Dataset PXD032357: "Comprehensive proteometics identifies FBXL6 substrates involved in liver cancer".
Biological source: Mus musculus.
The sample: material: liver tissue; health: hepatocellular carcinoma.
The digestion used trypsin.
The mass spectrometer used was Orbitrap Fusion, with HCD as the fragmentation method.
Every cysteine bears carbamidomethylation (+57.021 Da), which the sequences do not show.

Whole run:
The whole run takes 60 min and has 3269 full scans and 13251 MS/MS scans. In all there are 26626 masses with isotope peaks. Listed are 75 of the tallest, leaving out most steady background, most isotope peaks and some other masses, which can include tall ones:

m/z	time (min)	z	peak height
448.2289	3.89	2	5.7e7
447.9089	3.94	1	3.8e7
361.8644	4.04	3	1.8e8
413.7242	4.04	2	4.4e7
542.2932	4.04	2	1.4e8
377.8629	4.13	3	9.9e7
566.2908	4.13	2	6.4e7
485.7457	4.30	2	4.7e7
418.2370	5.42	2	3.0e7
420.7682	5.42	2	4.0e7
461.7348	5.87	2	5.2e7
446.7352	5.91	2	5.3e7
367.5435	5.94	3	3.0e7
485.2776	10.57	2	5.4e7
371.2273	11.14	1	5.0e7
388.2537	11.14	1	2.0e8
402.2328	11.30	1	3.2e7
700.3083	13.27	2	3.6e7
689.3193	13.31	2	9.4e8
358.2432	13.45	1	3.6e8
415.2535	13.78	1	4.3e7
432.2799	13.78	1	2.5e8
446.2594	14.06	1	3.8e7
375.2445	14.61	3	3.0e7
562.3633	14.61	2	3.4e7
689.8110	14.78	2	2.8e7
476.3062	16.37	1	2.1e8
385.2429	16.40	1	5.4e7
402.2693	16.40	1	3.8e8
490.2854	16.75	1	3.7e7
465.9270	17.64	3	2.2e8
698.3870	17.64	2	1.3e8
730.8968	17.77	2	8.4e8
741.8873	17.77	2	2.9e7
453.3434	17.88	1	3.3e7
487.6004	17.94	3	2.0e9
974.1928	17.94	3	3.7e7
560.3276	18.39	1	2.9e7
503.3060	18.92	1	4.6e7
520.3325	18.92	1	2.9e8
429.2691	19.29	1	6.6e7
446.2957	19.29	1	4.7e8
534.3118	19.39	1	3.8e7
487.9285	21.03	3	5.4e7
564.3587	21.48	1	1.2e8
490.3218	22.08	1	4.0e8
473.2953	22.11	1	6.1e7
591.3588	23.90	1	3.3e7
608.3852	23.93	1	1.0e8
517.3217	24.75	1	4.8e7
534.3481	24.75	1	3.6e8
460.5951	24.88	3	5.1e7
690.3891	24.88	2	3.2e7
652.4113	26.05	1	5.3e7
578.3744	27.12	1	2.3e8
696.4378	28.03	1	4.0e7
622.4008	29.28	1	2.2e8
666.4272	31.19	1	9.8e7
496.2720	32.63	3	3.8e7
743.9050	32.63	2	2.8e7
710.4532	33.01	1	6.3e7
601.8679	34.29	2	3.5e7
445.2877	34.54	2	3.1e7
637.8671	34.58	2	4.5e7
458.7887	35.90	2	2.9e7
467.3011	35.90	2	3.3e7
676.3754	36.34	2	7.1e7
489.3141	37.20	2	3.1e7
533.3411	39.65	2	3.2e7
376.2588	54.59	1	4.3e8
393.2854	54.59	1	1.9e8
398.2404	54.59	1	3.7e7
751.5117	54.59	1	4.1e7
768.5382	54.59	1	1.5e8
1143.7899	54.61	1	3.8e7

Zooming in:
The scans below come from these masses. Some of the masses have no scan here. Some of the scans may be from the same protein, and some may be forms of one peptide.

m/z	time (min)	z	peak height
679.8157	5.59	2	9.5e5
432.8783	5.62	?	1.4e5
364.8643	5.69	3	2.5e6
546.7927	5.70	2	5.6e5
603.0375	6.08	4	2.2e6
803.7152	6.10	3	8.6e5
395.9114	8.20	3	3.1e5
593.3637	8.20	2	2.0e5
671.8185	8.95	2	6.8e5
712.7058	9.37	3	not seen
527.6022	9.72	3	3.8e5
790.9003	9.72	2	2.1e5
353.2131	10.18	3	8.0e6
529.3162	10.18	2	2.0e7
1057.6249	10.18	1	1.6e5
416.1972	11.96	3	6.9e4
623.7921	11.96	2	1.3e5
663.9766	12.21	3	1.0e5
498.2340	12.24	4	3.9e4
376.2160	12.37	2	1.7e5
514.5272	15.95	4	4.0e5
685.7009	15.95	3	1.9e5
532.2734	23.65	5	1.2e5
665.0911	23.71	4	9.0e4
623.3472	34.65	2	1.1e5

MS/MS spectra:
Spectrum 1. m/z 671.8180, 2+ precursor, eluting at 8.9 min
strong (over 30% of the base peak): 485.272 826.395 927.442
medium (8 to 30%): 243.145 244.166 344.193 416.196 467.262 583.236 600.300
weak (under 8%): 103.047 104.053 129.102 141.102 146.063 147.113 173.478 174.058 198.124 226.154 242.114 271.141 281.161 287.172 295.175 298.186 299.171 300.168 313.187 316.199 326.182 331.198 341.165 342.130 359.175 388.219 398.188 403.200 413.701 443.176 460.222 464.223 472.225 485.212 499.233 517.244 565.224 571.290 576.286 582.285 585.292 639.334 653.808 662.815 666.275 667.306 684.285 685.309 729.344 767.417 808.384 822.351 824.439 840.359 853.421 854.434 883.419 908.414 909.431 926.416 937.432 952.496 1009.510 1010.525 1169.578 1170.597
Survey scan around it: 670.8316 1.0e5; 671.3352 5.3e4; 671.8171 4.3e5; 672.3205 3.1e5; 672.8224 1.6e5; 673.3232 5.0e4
Labelled peaks:
m/z 147.113: y1 +K
m/z 244.166: y2 +P
m/z 331.198: y3 +S
m/z 388.219: y4 +G
m/z 485.272: y5 +P
m/z 600.300: y6 +D
m/z 729.344: y7 +E
m/z 826.395: y8 +P
m/z 413.701: y8++
m/z 927.442: y9 +T
m/z 464.223: y9++
m/z 1169.578: y10 +K[+114.0429]
m/z 585.292: y10++
m/z 174.058: b1 +[+42.0106]-M
m/z 416.196: b2 +K[+114.0429]
m/z 517.244: b3 +T
m/z 129.102: y1-H2O
m/z 226.154: y2-H2O
m/z 313.187: y3-H2O
m/z 467.262: y5-H2O
m/z 582.285: y6-H2O
m/z 808.384: y8-H2O
m/z 909.431: y9-H2O
m/z 576.286: y10-H2O++
m/z 398.188: b2-H2O
m/z 499.233: b3-H2O
m/z 840.359: b6-H2O
m/z 146.063: a1
m/z 662.815: p-H2O++
m/z 242.114: internal-PGS
m/z 316.199: internal-K[+114.0429]T-CO
m/z 326.182: internal-K[+114.0429]T-H2O
m/z 342.130: internal-PED
m/z 344.193: internal-K[+114.0429]T
m/z 443.176: internal-TPED
m/z 583.236: internal-PEDPGS
m/z 104.053: imm M
Possible sequences:
1. [+42.0106]-MK[+114.0429]TPEDPGSPK, 0.99
Source protein: Solute carrier family 23 member 1 (Slc23a1, Q9Z2J0)

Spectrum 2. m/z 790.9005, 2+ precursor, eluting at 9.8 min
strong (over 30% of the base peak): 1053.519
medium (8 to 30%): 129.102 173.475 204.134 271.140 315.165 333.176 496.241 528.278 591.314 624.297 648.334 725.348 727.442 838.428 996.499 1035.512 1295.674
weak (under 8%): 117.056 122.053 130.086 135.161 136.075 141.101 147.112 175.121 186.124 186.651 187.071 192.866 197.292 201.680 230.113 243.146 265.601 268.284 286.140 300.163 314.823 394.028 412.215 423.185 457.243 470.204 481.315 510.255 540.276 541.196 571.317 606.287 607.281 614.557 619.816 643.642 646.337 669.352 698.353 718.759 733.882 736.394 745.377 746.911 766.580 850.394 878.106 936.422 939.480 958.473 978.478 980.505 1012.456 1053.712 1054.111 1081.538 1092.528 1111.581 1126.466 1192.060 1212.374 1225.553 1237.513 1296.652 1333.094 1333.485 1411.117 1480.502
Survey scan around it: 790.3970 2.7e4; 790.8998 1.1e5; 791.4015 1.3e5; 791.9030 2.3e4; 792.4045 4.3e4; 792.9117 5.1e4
Labelled peaks:
m/z 147.112: y1 +K
m/z 204.134: y2 +G
m/z 333.176: y3 +E
m/z 496.241: y4 +Y
m/z 624.297: y5 +Q
m/z 725.348: y6 +T
m/z 838.428: y7 +L
m/z 939.480: y8 +T
m/z 996.499: y9 +G
m/z 1053.519: y10 +G
m/z 1295.674: y11 +K[+114.0429]
m/z 648.334: y11++
m/z 187.071: b2 +AD
m/z 286.140: b3 +V
m/z 528.278: b4 +K[+114.0429]
m/z 129.102: y1-H2O
m/z 130.086: y1-NH3
m/z 186.124: y2-H2O
m/z 315.165: y3-H2O
m/z 606.287: y5-H2O
m/z 978.478: y9-H2O
m/z 1035.512: y10-H2O
m/z 230.113: internal-TQ
m/z 457.243: internal-DVK[+114.0429]
m/z 136.075: imm Y
Possible sequences:
1. ADVK[+114.0429]GGTLTQYEGK, 0.99
Source protein: UTP--glucose-1-phosphate uridylyltransferase (Ugp2, Q91ZJ5)

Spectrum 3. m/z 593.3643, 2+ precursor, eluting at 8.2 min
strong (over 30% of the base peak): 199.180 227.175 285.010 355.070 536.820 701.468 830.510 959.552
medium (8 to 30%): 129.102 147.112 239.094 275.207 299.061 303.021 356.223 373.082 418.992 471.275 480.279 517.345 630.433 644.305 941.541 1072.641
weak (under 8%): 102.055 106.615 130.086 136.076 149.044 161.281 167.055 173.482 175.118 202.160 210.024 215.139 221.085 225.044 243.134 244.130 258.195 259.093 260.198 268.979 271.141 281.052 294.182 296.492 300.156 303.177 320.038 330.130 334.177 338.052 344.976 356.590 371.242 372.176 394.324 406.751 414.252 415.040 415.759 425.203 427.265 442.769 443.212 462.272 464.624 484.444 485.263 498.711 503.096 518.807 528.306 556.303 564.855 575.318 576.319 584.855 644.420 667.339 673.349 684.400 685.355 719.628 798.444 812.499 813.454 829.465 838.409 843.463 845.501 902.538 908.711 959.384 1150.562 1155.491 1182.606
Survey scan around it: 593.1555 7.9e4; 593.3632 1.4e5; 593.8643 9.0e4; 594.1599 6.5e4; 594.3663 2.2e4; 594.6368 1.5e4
Labelled peaks:
m/z 147.112: y1 +K
m/z 275.207: y2 +K
m/z 517.345: y3 +K[+114.0429]
m/z 630.433: y4 +L
m/z 701.468: y5 +A
m/z 830.510: y6 +E
m/z 415.759: y6++
m/z 959.552: y7 +E
m/z 480.279: y7++
m/z 1072.641: y8 +L
m/z 536.820: y8++
m/z 227.175: b2 +LL
m/z 356.223: b3 +E
m/z 485.263: b4 +E
m/z 556.303: b5 +A
m/z 129.102: y1-H2O
m/z 130.086: y1-NH3
m/z 812.499: y6-H2O
m/z 406.751: y6-H2O++
m/z 941.541: y7-H2O
m/z 471.275: y7-H2O++
m/z 528.306: y8-NH3++
m/z 199.180: a2
m/z 584.855: p-NH3++
m/z 215.139: internal-LE-CO
m/z 243.134: internal-LE
m/z 259.093: internal-EE
m/z 330.130: internal-EEA
m/z 371.242: internal-K[+114.0429]K
m/z 372.176: internal-LEE
m/z 427.265: internal-ALK[+114.0429]
m/z 443.212: internal-LEEA
m/z 102.055: imm E
Possible sequences:
1. LLEEALK[+114.0429]KK, 0.80
2. LLEEALKK[+114.0429]K, 0.20
Source protein: Lipolysis-stimulated lipoprotein receptor (Lsr, Q99KG5)

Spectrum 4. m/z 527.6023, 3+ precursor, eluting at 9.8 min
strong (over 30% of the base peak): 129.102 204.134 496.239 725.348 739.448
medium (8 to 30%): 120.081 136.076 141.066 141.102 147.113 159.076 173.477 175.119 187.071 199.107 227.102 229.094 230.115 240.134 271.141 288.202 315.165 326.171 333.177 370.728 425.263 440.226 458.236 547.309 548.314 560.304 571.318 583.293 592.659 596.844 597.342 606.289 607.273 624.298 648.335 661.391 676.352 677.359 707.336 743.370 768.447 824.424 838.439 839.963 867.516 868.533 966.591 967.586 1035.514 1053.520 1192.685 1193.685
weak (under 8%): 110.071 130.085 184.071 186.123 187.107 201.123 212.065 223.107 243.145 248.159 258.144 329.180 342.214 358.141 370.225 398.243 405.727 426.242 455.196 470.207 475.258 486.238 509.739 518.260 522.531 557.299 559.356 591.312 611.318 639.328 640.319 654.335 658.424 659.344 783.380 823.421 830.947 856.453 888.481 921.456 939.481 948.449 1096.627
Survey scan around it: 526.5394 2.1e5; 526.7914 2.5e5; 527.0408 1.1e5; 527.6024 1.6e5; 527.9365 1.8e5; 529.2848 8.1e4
The same neutral mass as scan 2, at another charge and at about the same time. The peaks in common include that scan's y3, y4, y5, y6, y7, y8, y10 and y11++.
Labelled peaks:
m/z 147.113: y1 +K
m/z 204.134: y2 +G
m/z 333.177: y3 +E
m/z 496.239: y4 +Y
m/z 624.298: y5 +Q
m/z 725.348: y6 +T
m/z 838.439: y7 +L
m/z 939.481: y8 +T
m/z 1053.520: y10 +GG
m/z 648.335: y11++ +K[+114.0429]
m/z 187.071: b2 +AD
m/z 743.370: b7
m/z 856.453: b8 +L
m/z 129.102: y1-H2O
m/z 130.085: y1-NH3
m/z 186.123: y2-H2O
m/z 187.107: y2-NH3
m/z 315.165: y3-H2O
m/z 606.289: y5-H2O
m/z 607.273: y5-NH3
m/z 707.336: y6-H2O
m/z 1035.514: y10-H2O
m/z 518.260: y10-H2O++
m/z 639.328: y11-H2O++
m/z 159.076: a2
m/z 258.144: a3
m/z 329.180: internal-GGTL
m/z 458.236: internal-K[+114.0429]GGT
m/z 136.076: imm Y
Possible sequences:
1. ADVK[+114.0429]GGTLTQYEGK, 0.99
Source protein: UTP--glucose-1-phosphate uridylyltransferase (Ugp2, Q91ZJ5)

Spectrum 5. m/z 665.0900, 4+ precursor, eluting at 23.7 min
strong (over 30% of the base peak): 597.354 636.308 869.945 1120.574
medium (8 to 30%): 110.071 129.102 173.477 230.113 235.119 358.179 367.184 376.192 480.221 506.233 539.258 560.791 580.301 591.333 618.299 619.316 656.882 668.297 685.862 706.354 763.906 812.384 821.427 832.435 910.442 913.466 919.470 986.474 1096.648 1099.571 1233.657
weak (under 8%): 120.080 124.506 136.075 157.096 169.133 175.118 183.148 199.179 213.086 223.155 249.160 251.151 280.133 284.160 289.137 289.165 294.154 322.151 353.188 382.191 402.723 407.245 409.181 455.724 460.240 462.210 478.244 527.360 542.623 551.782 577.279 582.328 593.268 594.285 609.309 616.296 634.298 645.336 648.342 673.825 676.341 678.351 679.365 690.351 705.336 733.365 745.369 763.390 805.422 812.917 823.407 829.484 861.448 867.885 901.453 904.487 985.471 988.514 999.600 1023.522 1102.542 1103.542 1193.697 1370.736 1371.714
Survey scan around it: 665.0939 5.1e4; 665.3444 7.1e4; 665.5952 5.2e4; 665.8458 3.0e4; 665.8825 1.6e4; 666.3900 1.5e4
Labelled peaks:
m/z 175.118: y1 +R
m/z 289.165: y3 +GG
m/z 376.192: y4 +S
m/z 539.258: y5 +Y
m/z 668.297: y6 +E
m/z 910.442: y7 +K[+114.0429]
m/z 455.724: y7++
m/z 1023.522: y8 +L
m/z 1120.574: y9 +P
m/z 560.791: y9++
m/z 1233.657: y10 +I
m/z 1370.736: y11 +H
m/z 685.862: y11++
m/z 763.906: y13++ +GV
m/z 821.427: y14++ +D
m/z 869.945: y15++ +P
m/z 580.301: y15+++
m/z 913.466: y16++ +S
m/z 609.309: y16+++
m/z 157.096: b2 +GV
m/z 478.244: b5 +PHS
m/z 636.308: b7 +AS
m/z 733.365: b8 +P
m/z 367.184: b8++
m/z 832.435: b9 +V
m/z 919.470: b10 +S
m/z 460.240: b10++
m/z 358.179: y4-H2O
m/z 1102.542: y9-H2O
m/z 1103.542: y9-NH3
m/z 551.782: y9-H2O++
m/z 812.917: y14-NH3++
m/z 861.448: y15-NH3++
m/z 618.299: b7-H2O
m/z 901.453: b10-H2O
m/z 129.102: a2
m/z 213.086: internal-PD
m/z 223.155: internal-HI-CO
m/z 235.119: internal-PH
m/z 251.151: internal-HI
m/z 284.160: internal-SPV
m/z 294.154: internal-GVH
m/z 322.151: internal-PHS
m/z 409.181: internal-DGVH
m/z 480.221: internal-PHSAS
m/z 506.233: internal-PDGVH
m/z 582.328: internal-PLK[+114.0429]E
m/z 619.316: internal-PDGVHI
m/z 110.071: imm H
m/z 136.075: imm Y
Possible sequences:
1. GVPHSASPVSPDGVHIPLK[+114.0429]EYSGGR, 0.99
Source protein: Inactive rhomboid protein 2 (Rhbdf2, Q80WQ6)

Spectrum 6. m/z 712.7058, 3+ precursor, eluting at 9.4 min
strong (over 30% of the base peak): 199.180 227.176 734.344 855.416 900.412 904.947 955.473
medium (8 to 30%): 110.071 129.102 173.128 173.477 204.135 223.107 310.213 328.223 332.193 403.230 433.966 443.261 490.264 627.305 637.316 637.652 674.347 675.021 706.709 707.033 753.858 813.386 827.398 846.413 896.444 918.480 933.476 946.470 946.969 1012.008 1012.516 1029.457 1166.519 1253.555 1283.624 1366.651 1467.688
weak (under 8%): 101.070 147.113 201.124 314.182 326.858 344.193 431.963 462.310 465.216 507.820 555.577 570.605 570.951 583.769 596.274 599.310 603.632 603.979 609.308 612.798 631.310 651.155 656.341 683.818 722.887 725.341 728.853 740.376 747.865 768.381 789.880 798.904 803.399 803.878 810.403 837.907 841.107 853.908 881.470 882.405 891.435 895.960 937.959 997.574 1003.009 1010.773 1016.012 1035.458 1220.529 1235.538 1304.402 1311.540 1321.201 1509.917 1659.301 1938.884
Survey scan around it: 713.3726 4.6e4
Labelled peaks:
m/z 147.113: y1 +K
m/z 204.135: y2 +G
m/z 332.193: y3 +Q
m/z 403.230: y4 +A
m/z 490.264: y5 +S
m/z 813.386: y8 +GEH
m/z 900.412: y9 +S
m/z 1029.457: y10 +E
m/z 1166.519: y11 +H
m/z 583.769: y11++
m/z 1253.555: y12 +S
m/z 1366.651: y13 +I
m/z 683.818: y13++
m/z 1467.688: y14 +T
m/z 734.344: y14++
m/z 855.416: y15++ +K[+114.0429]
m/z 904.947: y16++ +V
m/z 603.632: y16+++
m/z 955.473: y17++ +T
m/z 637.316: y17+++
m/z 1012.008: y18++ +L
m/z 227.176: b2 +LL
m/z 328.223: b3 +T
m/z 129.102: y1-H2O
m/z 314.182: y3-H2O
m/z 609.308: y6-H2O
m/z 882.405: y9-H2O
m/z 1235.538: y12-H2O
m/z 725.341: y14-H2O++
m/z 846.413: y15-H2O++
m/z 896.444: y16-NH3++
m/z 946.470: y17-H2O++
m/z 946.969: y17-NH3++
m/z 1003.009: y18-H2O++
m/z 310.213: b3-H2O
m/z 199.180: a2
m/z 706.709: p-H2O+++
m/z 707.033: p-NH3+++
m/z 173.128: internal-TV-CO
m/z 201.124: internal-TV
m/z 344.193: internal-K[+114.0429]T
m/z 443.261: internal-TVK[+114.0429]
m/z 101.070: imm Q
m/z 110.071: imm H
m/z 637.652: y17+++ iso1
m/z 1012.516: y18++ iso1
Possible sequences:
1. LLTVK[+114.0429]TISHESGEHSAQGK, 0.99
Source protein: Endomucin (Emcn, Q9R0H2)

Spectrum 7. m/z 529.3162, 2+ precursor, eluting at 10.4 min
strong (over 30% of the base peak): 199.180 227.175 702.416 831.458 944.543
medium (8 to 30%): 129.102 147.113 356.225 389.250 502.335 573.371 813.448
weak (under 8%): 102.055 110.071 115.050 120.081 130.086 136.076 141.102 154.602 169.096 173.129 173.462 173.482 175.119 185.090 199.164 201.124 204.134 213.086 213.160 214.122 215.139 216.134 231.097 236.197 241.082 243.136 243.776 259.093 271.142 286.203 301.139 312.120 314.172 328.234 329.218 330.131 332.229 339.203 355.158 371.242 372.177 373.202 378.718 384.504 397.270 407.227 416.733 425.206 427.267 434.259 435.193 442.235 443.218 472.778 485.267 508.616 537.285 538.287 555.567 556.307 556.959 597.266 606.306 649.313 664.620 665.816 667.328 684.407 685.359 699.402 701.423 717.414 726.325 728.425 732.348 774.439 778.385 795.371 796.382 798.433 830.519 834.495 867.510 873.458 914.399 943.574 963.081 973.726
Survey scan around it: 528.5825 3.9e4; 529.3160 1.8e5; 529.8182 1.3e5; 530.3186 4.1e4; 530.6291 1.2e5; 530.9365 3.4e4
Labelled peaks:
m/z 147.113: y1 +K
m/z 389.250: y2 +K[+114.0429]
m/z 502.335: y3 +L
m/z 573.371: y4 +A
m/z 702.416: y5 +E
m/z 831.458: y6 +E
m/z 944.543: y7 +L
m/z 472.778: y7++
m/z 227.175: b2 +LL
m/z 485.267: b4 +EE
m/z 556.307: b5 +A
m/z 129.102: y1-H2O
m/z 130.086: y1-NH3
m/z 371.242: y2-H2O
m/z 684.407: y5-H2O
m/z 813.448: y6-H2O
m/z 407.227: y6-H2O++
m/z 538.287: b5-H2O
m/z 199.180: a2
m/z 215.139: internal-LE-CO
m/z 231.097: internal-EE-CO
m/z 241.082: internal-EE-H2O
m/z 243.136: internal-LE
m/z 259.093: internal-EE
m/z 312.120: internal-EEA-H2O
m/z 314.172: internal-EAL
m/z 330.131: internal-EEA
m/z 372.177: internal-LEE
m/z 427.267: internal-ALK[+114.0429]
m/z 443.218: internal-LEEA
m/z 102.055: imm E
Possible sequences:
1. LLEEALK[+114.0429]K, 0.99
Source protein: Lipolysis-stimulated lipoprotein receptor (Lsr, Q99KG5)

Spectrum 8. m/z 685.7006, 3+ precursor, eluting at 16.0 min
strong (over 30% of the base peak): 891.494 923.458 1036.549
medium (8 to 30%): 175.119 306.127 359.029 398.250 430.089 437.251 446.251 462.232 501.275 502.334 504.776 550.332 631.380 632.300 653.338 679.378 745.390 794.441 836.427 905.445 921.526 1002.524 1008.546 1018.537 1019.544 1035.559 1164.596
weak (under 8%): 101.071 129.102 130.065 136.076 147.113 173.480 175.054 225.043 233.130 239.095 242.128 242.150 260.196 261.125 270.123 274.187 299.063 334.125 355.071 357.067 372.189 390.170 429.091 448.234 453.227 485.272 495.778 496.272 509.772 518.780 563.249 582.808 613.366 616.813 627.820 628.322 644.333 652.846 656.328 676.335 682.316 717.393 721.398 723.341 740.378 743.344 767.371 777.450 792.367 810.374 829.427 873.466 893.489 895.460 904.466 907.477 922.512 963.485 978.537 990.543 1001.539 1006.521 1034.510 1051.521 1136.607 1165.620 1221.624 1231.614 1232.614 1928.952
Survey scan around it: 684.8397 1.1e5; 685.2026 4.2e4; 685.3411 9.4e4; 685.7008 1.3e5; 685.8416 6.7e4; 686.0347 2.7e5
Labelled peaks:
m/z 147.113: y1 +K
m/z 260.196: y2 +I
m/z 502.334: y3 +K[+114.0429]
m/z 631.380: y4 +E
m/z 794.441: y5 +Y
m/z 891.494: y6 +P
m/z 446.251: y6++
m/z 1019.544: y7 +Q
m/z 829.427: y13++
m/z 907.477: y14++ +R
m/z 242.150: b2 +IQ
m/z 398.250: b3 +R
m/z 721.398: b6 +PPE
m/z 836.427: b7 +D
m/z 923.458: b8 +S
m/z 462.232: b8++
m/z 1036.549: b9 +I
m/z 518.780: b9++
m/z 1164.596: b10 +Q
m/z 582.808: b10++
m/z 129.102: y1-H2O
m/z 613.366: y4-H2O
m/z 1001.539: y7-H2O
m/z 1002.524: y7-NH3
m/z 501.275: y7-H2O++
m/z 905.445: b8-H2O
m/z 453.227: b8-H2O++
m/z 1018.537: b9-H2O
m/z 509.772: b9-H2O++
m/z 895.460: a8
m/z 1008.546: a9
m/z 1136.607: a10
m/z 233.130: internal-PY-CO
m/z 261.125: internal-PY
m/z 372.189: internal-EK[+114.0429]
m/z 485.272: internal-EK[+114.0429]I
m/z 632.300: internal-PYEK[+114.0429]
m/z 745.390: internal-PYEK[+114.0429]I
m/z 101.071: imm Q
m/z 136.076: imm Y
Possible sequences:
1. IQRPPEDSIQPYEK[+114.0429]IK, 0.99
Source protein: UTP--glucose-1-phosphate uridylyltransferase (Ugp2, Q91ZJ5)

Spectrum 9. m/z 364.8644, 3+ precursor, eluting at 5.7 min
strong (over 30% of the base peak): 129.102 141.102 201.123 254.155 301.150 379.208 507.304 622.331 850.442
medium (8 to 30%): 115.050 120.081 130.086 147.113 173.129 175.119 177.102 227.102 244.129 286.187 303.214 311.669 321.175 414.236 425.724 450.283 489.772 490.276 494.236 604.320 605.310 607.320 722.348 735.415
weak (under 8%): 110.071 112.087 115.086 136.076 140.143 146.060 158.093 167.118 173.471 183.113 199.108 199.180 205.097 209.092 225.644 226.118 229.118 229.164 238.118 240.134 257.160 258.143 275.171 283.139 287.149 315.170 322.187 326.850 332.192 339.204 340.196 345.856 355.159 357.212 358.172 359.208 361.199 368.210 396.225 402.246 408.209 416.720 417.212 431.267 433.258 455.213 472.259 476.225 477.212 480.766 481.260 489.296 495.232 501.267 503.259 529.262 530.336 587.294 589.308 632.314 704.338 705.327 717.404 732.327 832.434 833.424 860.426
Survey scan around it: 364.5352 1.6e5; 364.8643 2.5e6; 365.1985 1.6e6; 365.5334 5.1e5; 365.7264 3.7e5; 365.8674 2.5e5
Labelled peaks:
m/z 147.113: y1 +K
m/z 303.214: y2 +R
m/z 450.283: y3 +F
m/z 225.644: y3++
m/z 507.304: y4 +G
m/z 254.155: y4++
m/z 622.331: y5 +D
m/z 311.669: y5++
m/z 735.415: y6 +L
m/z 368.210: y6++
m/z 850.442: y7 +D
m/z 425.724: y7++
m/z 358.172: b2 +K[+114.0429]D
m/z 129.102: y1-H2O
m/z 130.086: y1-NH3
m/z 286.187: y2-NH3
m/z 433.258: y3-NH3
m/z 489.296: y4-H2O
m/z 490.276: y4-NH3
m/z 604.320: y5-H2O
m/z 605.310: y5-NH3
m/z 717.404: y6-H2O
m/z 359.208: y6-H2O++
m/z 832.434: y7-H2O
m/z 416.720: y7-H2O++
m/z 417.212: y7-NH3++
m/z 177.102: internal-GF-CO
m/z 201.123: internal-DL-CO
m/z 205.097: internal-GF
m/z 229.118: internal-DL
m/z 361.199: internal-GFR
m/z 476.225: internal-DGFR
m/z 112.087: imm R-NH3
m/z 120.081: imm F
Possible sequences:
1. K[+114.0429]DLDGFRK, 0.99
Source protein: UTP--glucose-1-phosphate uridylyltransferase (Ugp2, Q91ZJ5)

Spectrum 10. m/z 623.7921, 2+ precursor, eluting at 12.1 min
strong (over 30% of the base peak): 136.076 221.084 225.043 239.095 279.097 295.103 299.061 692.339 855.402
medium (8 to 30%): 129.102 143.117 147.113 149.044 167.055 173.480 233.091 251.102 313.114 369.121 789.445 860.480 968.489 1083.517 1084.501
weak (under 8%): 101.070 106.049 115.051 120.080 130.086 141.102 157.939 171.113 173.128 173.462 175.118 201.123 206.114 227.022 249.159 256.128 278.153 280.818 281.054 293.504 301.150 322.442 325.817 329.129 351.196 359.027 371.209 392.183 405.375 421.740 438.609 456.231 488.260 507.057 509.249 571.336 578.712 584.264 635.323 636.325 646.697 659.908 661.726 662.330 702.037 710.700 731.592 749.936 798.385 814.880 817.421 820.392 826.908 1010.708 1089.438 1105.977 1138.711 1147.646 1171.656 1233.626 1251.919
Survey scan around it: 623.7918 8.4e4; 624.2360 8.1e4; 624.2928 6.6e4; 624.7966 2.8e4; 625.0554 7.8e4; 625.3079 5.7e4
Labelled peaks:
m/z 147.113: y1 +K
m/z 278.153: y2 +M
m/z 635.323: y4 +K[+114.0429]D
m/z 692.339: y5 +G
m/z 855.402: y6 +Y
m/z 968.489: y7 +L
m/z 1083.517: y8 +D
m/z 279.097: b2 +YD
m/z 392.183: b3 +L
m/z 129.102: y1-H2O
m/z 130.086: y1-NH3
m/z 251.102: a2
m/z 136.076: imm Y
Possible sequences:
1. YDLYGK[+114.0429]DMK, 0.99
Source protein: Glutathione S-transferase A1 (Gsta1, P13745) (or a close relative)

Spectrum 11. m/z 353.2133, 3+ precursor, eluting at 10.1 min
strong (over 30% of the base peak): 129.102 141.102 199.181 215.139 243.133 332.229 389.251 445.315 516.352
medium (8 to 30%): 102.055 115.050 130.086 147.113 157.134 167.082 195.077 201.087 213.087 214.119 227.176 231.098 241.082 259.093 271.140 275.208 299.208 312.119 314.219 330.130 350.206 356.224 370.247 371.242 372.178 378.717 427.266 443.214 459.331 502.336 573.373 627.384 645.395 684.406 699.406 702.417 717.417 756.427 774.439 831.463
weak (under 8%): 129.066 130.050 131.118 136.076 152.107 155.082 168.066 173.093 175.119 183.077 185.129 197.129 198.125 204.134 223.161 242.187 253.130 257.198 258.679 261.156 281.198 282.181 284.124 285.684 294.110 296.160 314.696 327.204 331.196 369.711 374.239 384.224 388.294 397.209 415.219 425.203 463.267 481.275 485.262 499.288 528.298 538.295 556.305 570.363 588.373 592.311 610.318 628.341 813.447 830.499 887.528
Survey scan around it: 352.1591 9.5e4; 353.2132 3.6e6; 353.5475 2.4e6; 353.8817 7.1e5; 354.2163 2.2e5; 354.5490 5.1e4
Same neutral mass as scan 7, in a different charge state and at about the same time. Shared peaks include scan 7's b4, b5, y1, y2, y3, y4, y5 and y6.
Labelled peaks:
m/z 147.113: y1 +K
m/z 389.251: y2 +K[+114.0429]
m/z 502.336: y3 +L
m/z 573.373: y4 +A
m/z 702.417: y5 +E
m/z 831.463: y6 +E
m/z 227.176: b2 +LL
m/z 485.262: b4 +EE
m/z 556.305: b5 +A
m/z 129.102: y1-H2O
m/z 130.086: y1-NH3
m/z 371.242: y2-H2O
m/z 684.406: y5-H2O
m/z 813.447: y6-H2O
m/z 538.295: b5-H2O
m/z 199.181: a2
m/z 312.119: internal-EEA-H2O
m/z 330.130: internal-EEA
m/z 372.178: internal-LEE
m/z 427.266: internal-ALK[+114.0429]
m/z 443.214: internal-LEEA
m/z 102.055: imm E
Possible sequences:
1. LLEEALK[+114.0429]K, 0.99
Source protein: Lipolysis-stimulated lipoprotein receptor (Lsr, Q99KG5)

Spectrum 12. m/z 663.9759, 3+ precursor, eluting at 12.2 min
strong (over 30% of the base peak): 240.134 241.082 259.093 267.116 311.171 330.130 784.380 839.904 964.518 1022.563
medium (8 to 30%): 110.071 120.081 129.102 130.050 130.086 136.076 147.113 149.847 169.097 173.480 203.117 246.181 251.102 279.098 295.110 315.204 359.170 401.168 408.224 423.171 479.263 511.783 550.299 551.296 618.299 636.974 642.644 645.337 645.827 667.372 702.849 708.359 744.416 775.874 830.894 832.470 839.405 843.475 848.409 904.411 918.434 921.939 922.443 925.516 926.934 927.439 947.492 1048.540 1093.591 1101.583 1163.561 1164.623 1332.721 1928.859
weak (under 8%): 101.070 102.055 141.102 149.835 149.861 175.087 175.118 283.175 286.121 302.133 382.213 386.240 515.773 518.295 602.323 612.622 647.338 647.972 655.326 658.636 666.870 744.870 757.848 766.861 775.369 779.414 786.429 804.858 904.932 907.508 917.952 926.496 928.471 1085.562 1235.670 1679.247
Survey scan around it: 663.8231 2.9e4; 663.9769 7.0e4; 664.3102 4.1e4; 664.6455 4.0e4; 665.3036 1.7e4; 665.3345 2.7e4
Labelled peaks:
m/z 147.113: y1 +K
m/z 246.181: y2 +V
m/z 518.295: y5 +NGT
m/z 907.508: y7 +K[+114.0429]F
m/z 964.518: y8 +G
m/z 1101.583: y9 +H
m/z 551.296: y9++
m/z 645.337: y11++ +ST
m/z 702.849: y12++ +D
m/z 784.380: y13++ +Y
m/z 848.409: y14++ +Q
m/z 921.939: y15++ +F
m/z 295.110: b2 +M[+15.9949]F
m/z 423.171: b3 +Q
m/z 129.102: y1-H2O
m/z 130.086: y1-NH3
m/z 386.240: y4-H2O
m/z 947.492: y8-NH3
m/z 775.369: y13-H2O++
m/z 775.874: y13-NH3++
m/z 839.405: y14-H2O++
m/z 839.904: y14-NH3++
m/z 359.170: b3-CH4SO
m/z 267.116: a2
m/z 642.644: p-CH4SO+++
m/z 101.070: imm Q
m/z 110.071: imm H
m/z 120.081: imm F
m/z 136.076: imm Y
m/z 922.443: y15++ iso1
Possible sequences:
1. M[+15.9949]FQYDSTHGK[+114.0429]FNGTVK, 0.99
Source protein: Glyceraldehyde-3-phosphate dehydrogenase (Gapdh, P16858)

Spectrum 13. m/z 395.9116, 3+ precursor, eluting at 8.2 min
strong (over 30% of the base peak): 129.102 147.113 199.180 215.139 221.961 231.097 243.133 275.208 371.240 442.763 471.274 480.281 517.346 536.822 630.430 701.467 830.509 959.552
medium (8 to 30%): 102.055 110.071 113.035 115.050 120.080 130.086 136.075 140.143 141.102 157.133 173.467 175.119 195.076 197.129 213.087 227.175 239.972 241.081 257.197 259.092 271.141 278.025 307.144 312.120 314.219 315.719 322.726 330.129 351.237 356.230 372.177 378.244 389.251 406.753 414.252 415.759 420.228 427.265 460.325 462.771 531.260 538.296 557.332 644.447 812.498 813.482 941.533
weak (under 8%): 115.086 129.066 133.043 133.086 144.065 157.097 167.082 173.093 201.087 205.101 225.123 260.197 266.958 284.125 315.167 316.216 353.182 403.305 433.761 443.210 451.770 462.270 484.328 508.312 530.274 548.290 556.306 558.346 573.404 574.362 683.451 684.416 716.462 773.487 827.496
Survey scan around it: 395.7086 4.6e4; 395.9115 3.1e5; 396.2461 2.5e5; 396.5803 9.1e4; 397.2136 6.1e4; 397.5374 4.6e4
Against scan 11, the neutral mass is about 128.09 Da heavier. Recurring here: scan 11's b2 and y1. Moved by the same mass: that scan's y2 to 517.346 (y3 here), y3 to 630.430 (y4 here), y4 to 701.467 (y5 here), y5 to 830.509 (y6 here), y6 to 959.552 (y7 here).
Labelled peaks:
m/z 147.113: y1 +K
m/z 275.208: y2 +K
m/z 517.346: y3 +K[+114.0429]
m/z 630.430: y4 +L
m/z 315.719: y4++
m/z 701.467: y5 +A
m/z 351.237: y5++
m/z 830.509: y6 +E
m/z 415.759: y6++
m/z 959.552: y7 +E
m/z 480.281: y7++
m/z 536.822: y8++ +L
m/z 227.175: b2 +LL
m/z 129.102: y1-H2O
m/z 130.086: y1-NH3
m/z 257.197: y2-H2O
m/z 812.498: y6-H2O
m/z 813.482: y6-NH3
m/z 406.753: y6-H2O++
m/z 941.533: y7-H2O
m/z 471.274: y7-H2O++
m/z 199.180: a2
m/z 173.093: internal-EA-CO
m/z 201.087: internal-EA
m/z 215.139: internal-LE-CO
m/z 225.123: internal-LE-H2O
m/z 231.097: internal-EE-CO
m/z 241.081: internal-EE-H2O
m/z 243.133: internal-LE
m/z 259.092: internal-EE
m/z 312.120: internal-EEA-H2O
m/z 330.129: internal-EEA
m/z 356.230: internal-LK[+114.0429]
m/z 371.240: internal-K[+114.0429]K
m/z 372.177: internal-LEE
m/z 427.265: internal-ALK[+114.0429]
m/z 443.210: internal-LEEA
m/z 484.328: internal-LK[+114.0429]K
m/z 556.306: internal-EALK[+114.0429]
m/z 102.055: imm E
Possible sequences:
1. LLEEALK[+114.0429]KK, 0.90
2. LLEEALKK[+114.0429]K, 0.05
Source protein: Lipolysis-stimulated lipoprotein receptor (Lsr, Q99KG5)

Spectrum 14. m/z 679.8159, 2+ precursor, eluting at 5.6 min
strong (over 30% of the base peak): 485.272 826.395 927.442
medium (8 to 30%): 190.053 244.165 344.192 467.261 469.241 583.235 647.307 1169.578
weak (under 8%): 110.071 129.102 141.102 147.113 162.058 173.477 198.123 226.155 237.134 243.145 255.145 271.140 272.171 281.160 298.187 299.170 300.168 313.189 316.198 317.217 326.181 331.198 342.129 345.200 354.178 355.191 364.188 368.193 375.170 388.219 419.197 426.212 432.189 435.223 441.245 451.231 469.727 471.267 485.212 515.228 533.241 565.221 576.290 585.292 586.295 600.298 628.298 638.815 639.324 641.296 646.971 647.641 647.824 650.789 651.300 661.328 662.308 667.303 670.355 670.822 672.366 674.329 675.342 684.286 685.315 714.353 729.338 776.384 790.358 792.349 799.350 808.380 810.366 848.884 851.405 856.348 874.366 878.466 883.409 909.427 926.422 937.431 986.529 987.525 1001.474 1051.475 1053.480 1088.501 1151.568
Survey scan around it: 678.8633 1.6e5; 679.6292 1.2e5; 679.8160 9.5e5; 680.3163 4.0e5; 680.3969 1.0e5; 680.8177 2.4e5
Relative to scan 1, the neutral mass is about 16.00 Da heavier. Recurring here: scan 1's y4, y5, y6, y7, y8, y9, y10 and y10++. Moved by the same mass: that scan's b1 to 190.053, b2 to 432.189, b3 to 533.241.
Labelled peaks:
m/z 147.113: y1 +K
m/z 244.165: y2 +P
m/z 331.198: y3 +S
m/z 388.219: y4 +G
m/z 485.272: y5 +P
m/z 600.298: y6 +D
m/z 729.338: y7 +E
m/z 826.395: y8 +P
m/z 927.442: y9 +T
m/z 1169.578: y10 +K[+114.0429]
m/z 585.292: y10++
m/z 190.053: b1 +[+42.0106]-M[+15.9949]
m/z 432.189: b2 +K[+114.0429]
m/z 533.241: b3 +T
m/z 874.366: b6 +PED
m/z 129.102: y1-H2O
m/z 226.155: y2-H2O
m/z 313.189: y3-H2O
m/z 467.261: y5-H2O
m/z 808.380: y8-H2O
m/z 909.427: y9-H2O
m/z 1151.568: y10-H2O
m/z 576.290: y10-H2O++
m/z 368.193: b2-CH4SO
m/z 469.241: b3-CH4SO
m/z 515.228: b3-H2O
m/z 810.366: b6-CH4SO
m/z 856.348: b6-H2O
m/z 1051.475: b9-CH4SO
m/z 162.058: a1
m/z 316.198: internal-K[+114.0429]T-CO
m/z 326.181: internal-K[+114.0429]T-H2O
m/z 342.129: internal-PED
m/z 344.192: internal-K[+114.0429]T
m/z 441.245: internal-K[+114.0429]TP
m/z 583.235: internal-PEDPGS
Possible sequences:
1. [+42.0106]-M[+15.9949]K[+114.0429]TPEDPGSPK, 0.99
Source protein: Solute carrier family 23 member 1 (Slc23a1, Q9Z2J0)

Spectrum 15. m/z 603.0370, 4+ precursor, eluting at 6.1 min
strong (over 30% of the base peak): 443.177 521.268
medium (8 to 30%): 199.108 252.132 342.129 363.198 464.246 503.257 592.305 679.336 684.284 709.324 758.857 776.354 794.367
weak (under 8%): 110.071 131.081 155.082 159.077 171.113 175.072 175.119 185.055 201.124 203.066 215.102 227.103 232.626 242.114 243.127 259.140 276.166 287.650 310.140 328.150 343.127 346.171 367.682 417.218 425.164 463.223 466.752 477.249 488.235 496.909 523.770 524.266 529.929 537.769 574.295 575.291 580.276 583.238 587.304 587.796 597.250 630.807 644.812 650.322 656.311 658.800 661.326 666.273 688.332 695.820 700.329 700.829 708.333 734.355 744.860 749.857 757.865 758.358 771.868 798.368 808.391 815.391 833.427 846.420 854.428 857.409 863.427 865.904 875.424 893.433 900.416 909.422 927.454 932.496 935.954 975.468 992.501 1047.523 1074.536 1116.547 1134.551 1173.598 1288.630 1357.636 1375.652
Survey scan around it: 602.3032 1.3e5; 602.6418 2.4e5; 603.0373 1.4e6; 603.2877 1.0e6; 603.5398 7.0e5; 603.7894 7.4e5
Labelled peaks:
m/z 175.119: y1 +R
m/z 276.166: y2 +T
m/z 363.198: y3 +S
m/z 464.246: y4 +T
m/z 232.626: y4++
m/z 521.268: y5 +G
m/z 592.305: y6 +A
m/z 679.336: y7 +S
m/z 794.367: y8 +D
m/z 893.433: y9 +V
m/z 992.501: y10 +V
m/z 863.427: y15++
m/z 199.108: b2 +TP
m/z 328.150: b3 +E
m/z 443.177: b4 +D
m/z 597.250: b6 +PG
m/z 684.284: b7 +S
m/z 709.324: b12++
m/z 758.857: b13++ +V
m/z 808.391: b14++ +V
m/z 865.904: b15++ +D
m/z 909.422: b16++ +S
m/z 259.140: y2-NH3
m/z 346.171: y3-NH3
m/z 503.257: y5-H2O
m/z 252.132: y5-H2O++
m/z 574.295: y6-H2O
m/z 287.650: y6-H2O++
m/z 661.326: y7-H2O
m/z 776.354: y8-H2O
m/z 875.424: y9-H2O
m/z 975.468: y10-NH3
m/z 854.428: y15-H2O++
m/z 310.140: b3-H2O
m/z 425.164: b4-H2O
m/z 666.273: b7-H2O
m/z 749.857: b13-H2O++
m/z 900.416: b16-H2O++
m/z 171.113: a2
m/z 131.081: internal-SA-CO
m/z 155.082: internal-PG
m/z 159.077: internal-SA
m/z 175.072: internal-DS-CO
m/z 185.055: internal-DS-H2O
m/z 203.066: internal-DS
m/z 215.102: internal-VD
m/z 227.103: internal-PE
m/z 242.114: internal-PGS
m/z 342.129: internal-PED
m/z 583.238: internal-PEDPGS
m/z 734.355: internal-PK[+114.0429]QHE
m/z 833.427: internal-PK[+114.0429]QHEV
m/z 110.071: imm H
Possible sequences:
1. TPEDPGSPK[+114.0429]QHEVVDSAGTSTR, 0.95
Source protein: Solute carrier family 23 member 1 (Slc23a1, Q9Z2J0)

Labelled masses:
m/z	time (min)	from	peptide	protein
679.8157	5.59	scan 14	[+42.0106]-M[+15.9949]K[+114.0429]TPEDPGSPK	Slc23a1
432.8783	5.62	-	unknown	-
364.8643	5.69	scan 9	K[+114.0429]DLDGFRK	Ugp2
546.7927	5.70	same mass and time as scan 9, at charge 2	K[+114.0429]DLDGFRK	Ugp2
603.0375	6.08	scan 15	TPEDPGSPK[+114.0429]QHEVVDSAGTSTR	Slc23a1
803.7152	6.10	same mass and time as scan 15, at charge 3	TPEDPGSPK[+114.0429]QHEVVDSAGTSTR	Slc23a1
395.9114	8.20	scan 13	LLEEALK[+114.0429]KK (site uncertain)	Lsr
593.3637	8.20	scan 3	LLEEALK[+114.0429]KK (site uncertain)	Lsr
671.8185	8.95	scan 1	[+42.0106]-MK[+114.0429]TPEDPGSPK	Slc23a1
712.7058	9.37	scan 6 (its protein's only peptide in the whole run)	LLTVK[+114.0429]TISHESGEHSAQGK	Emcn (rests on one peptide)
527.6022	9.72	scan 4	ADVK[+114.0429]GGTLTQYEGK	Ugp2
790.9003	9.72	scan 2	ADVK[+114.0429]GGTLTQYEGK	Ugp2
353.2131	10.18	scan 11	LLEEALK[+114.0429]K	Lsr
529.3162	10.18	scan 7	LLEEALK[+114.0429]K	Lsr
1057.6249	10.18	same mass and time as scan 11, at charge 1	LLEEALK[+114.0429]K	Lsr
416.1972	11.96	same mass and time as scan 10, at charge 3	YDLYGK[+114.0429]DMK	Gsta1 (or a close relative)
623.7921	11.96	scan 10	YDLYGK[+114.0429]DMK	Gsta1 (or a close relative)
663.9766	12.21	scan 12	M[+15.9949]FQYDSTHGK[+114.0429]FNGTVK	Gapdh
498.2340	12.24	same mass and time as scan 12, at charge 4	M[+15.9949]FQYDSTHGK[+114.0429]FNGTVK	Gapdh
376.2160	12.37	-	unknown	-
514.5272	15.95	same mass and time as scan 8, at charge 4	IQRPPEDSIQPYEK[+114.0429]IK	Ugp2
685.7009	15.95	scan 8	IQRPPEDSIQPYEK[+114.0429]IK	Ugp2
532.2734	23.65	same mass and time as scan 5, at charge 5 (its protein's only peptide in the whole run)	GVPHSASPVSPDGVHIPLK[+114.0429]EYSGGR	Rhbdf2 (rests on one peptide)
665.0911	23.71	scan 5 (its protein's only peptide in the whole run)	GVPHSASPVSPDGVHIPLK[+114.0429]EYSGGR	Rhbdf2 (rests on one peptide)
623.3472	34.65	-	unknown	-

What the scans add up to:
- Scans 1, 14 and 15: 2 peptides of Solute carrier family 23 member 1 (Slc23a1, Q9Z2J0). These scans cover residues 1-24 of its 605 residues.
- Scans 2, 4, 8 and 9: 3 peptides of UTP--glucose-1-phosphate uridylyltransferase (Ugp2, Q91ZJ5). These scans cover residues 53-60, 78-93 and 288-301 of its 508 residues.
- Scans 3, 7, 11 and 13: 2 peptides of Lipolysis-stimulated lipoprotein receptor (Lsr, Q99KG5). These scans cover residues 532-540 of its 594 residues.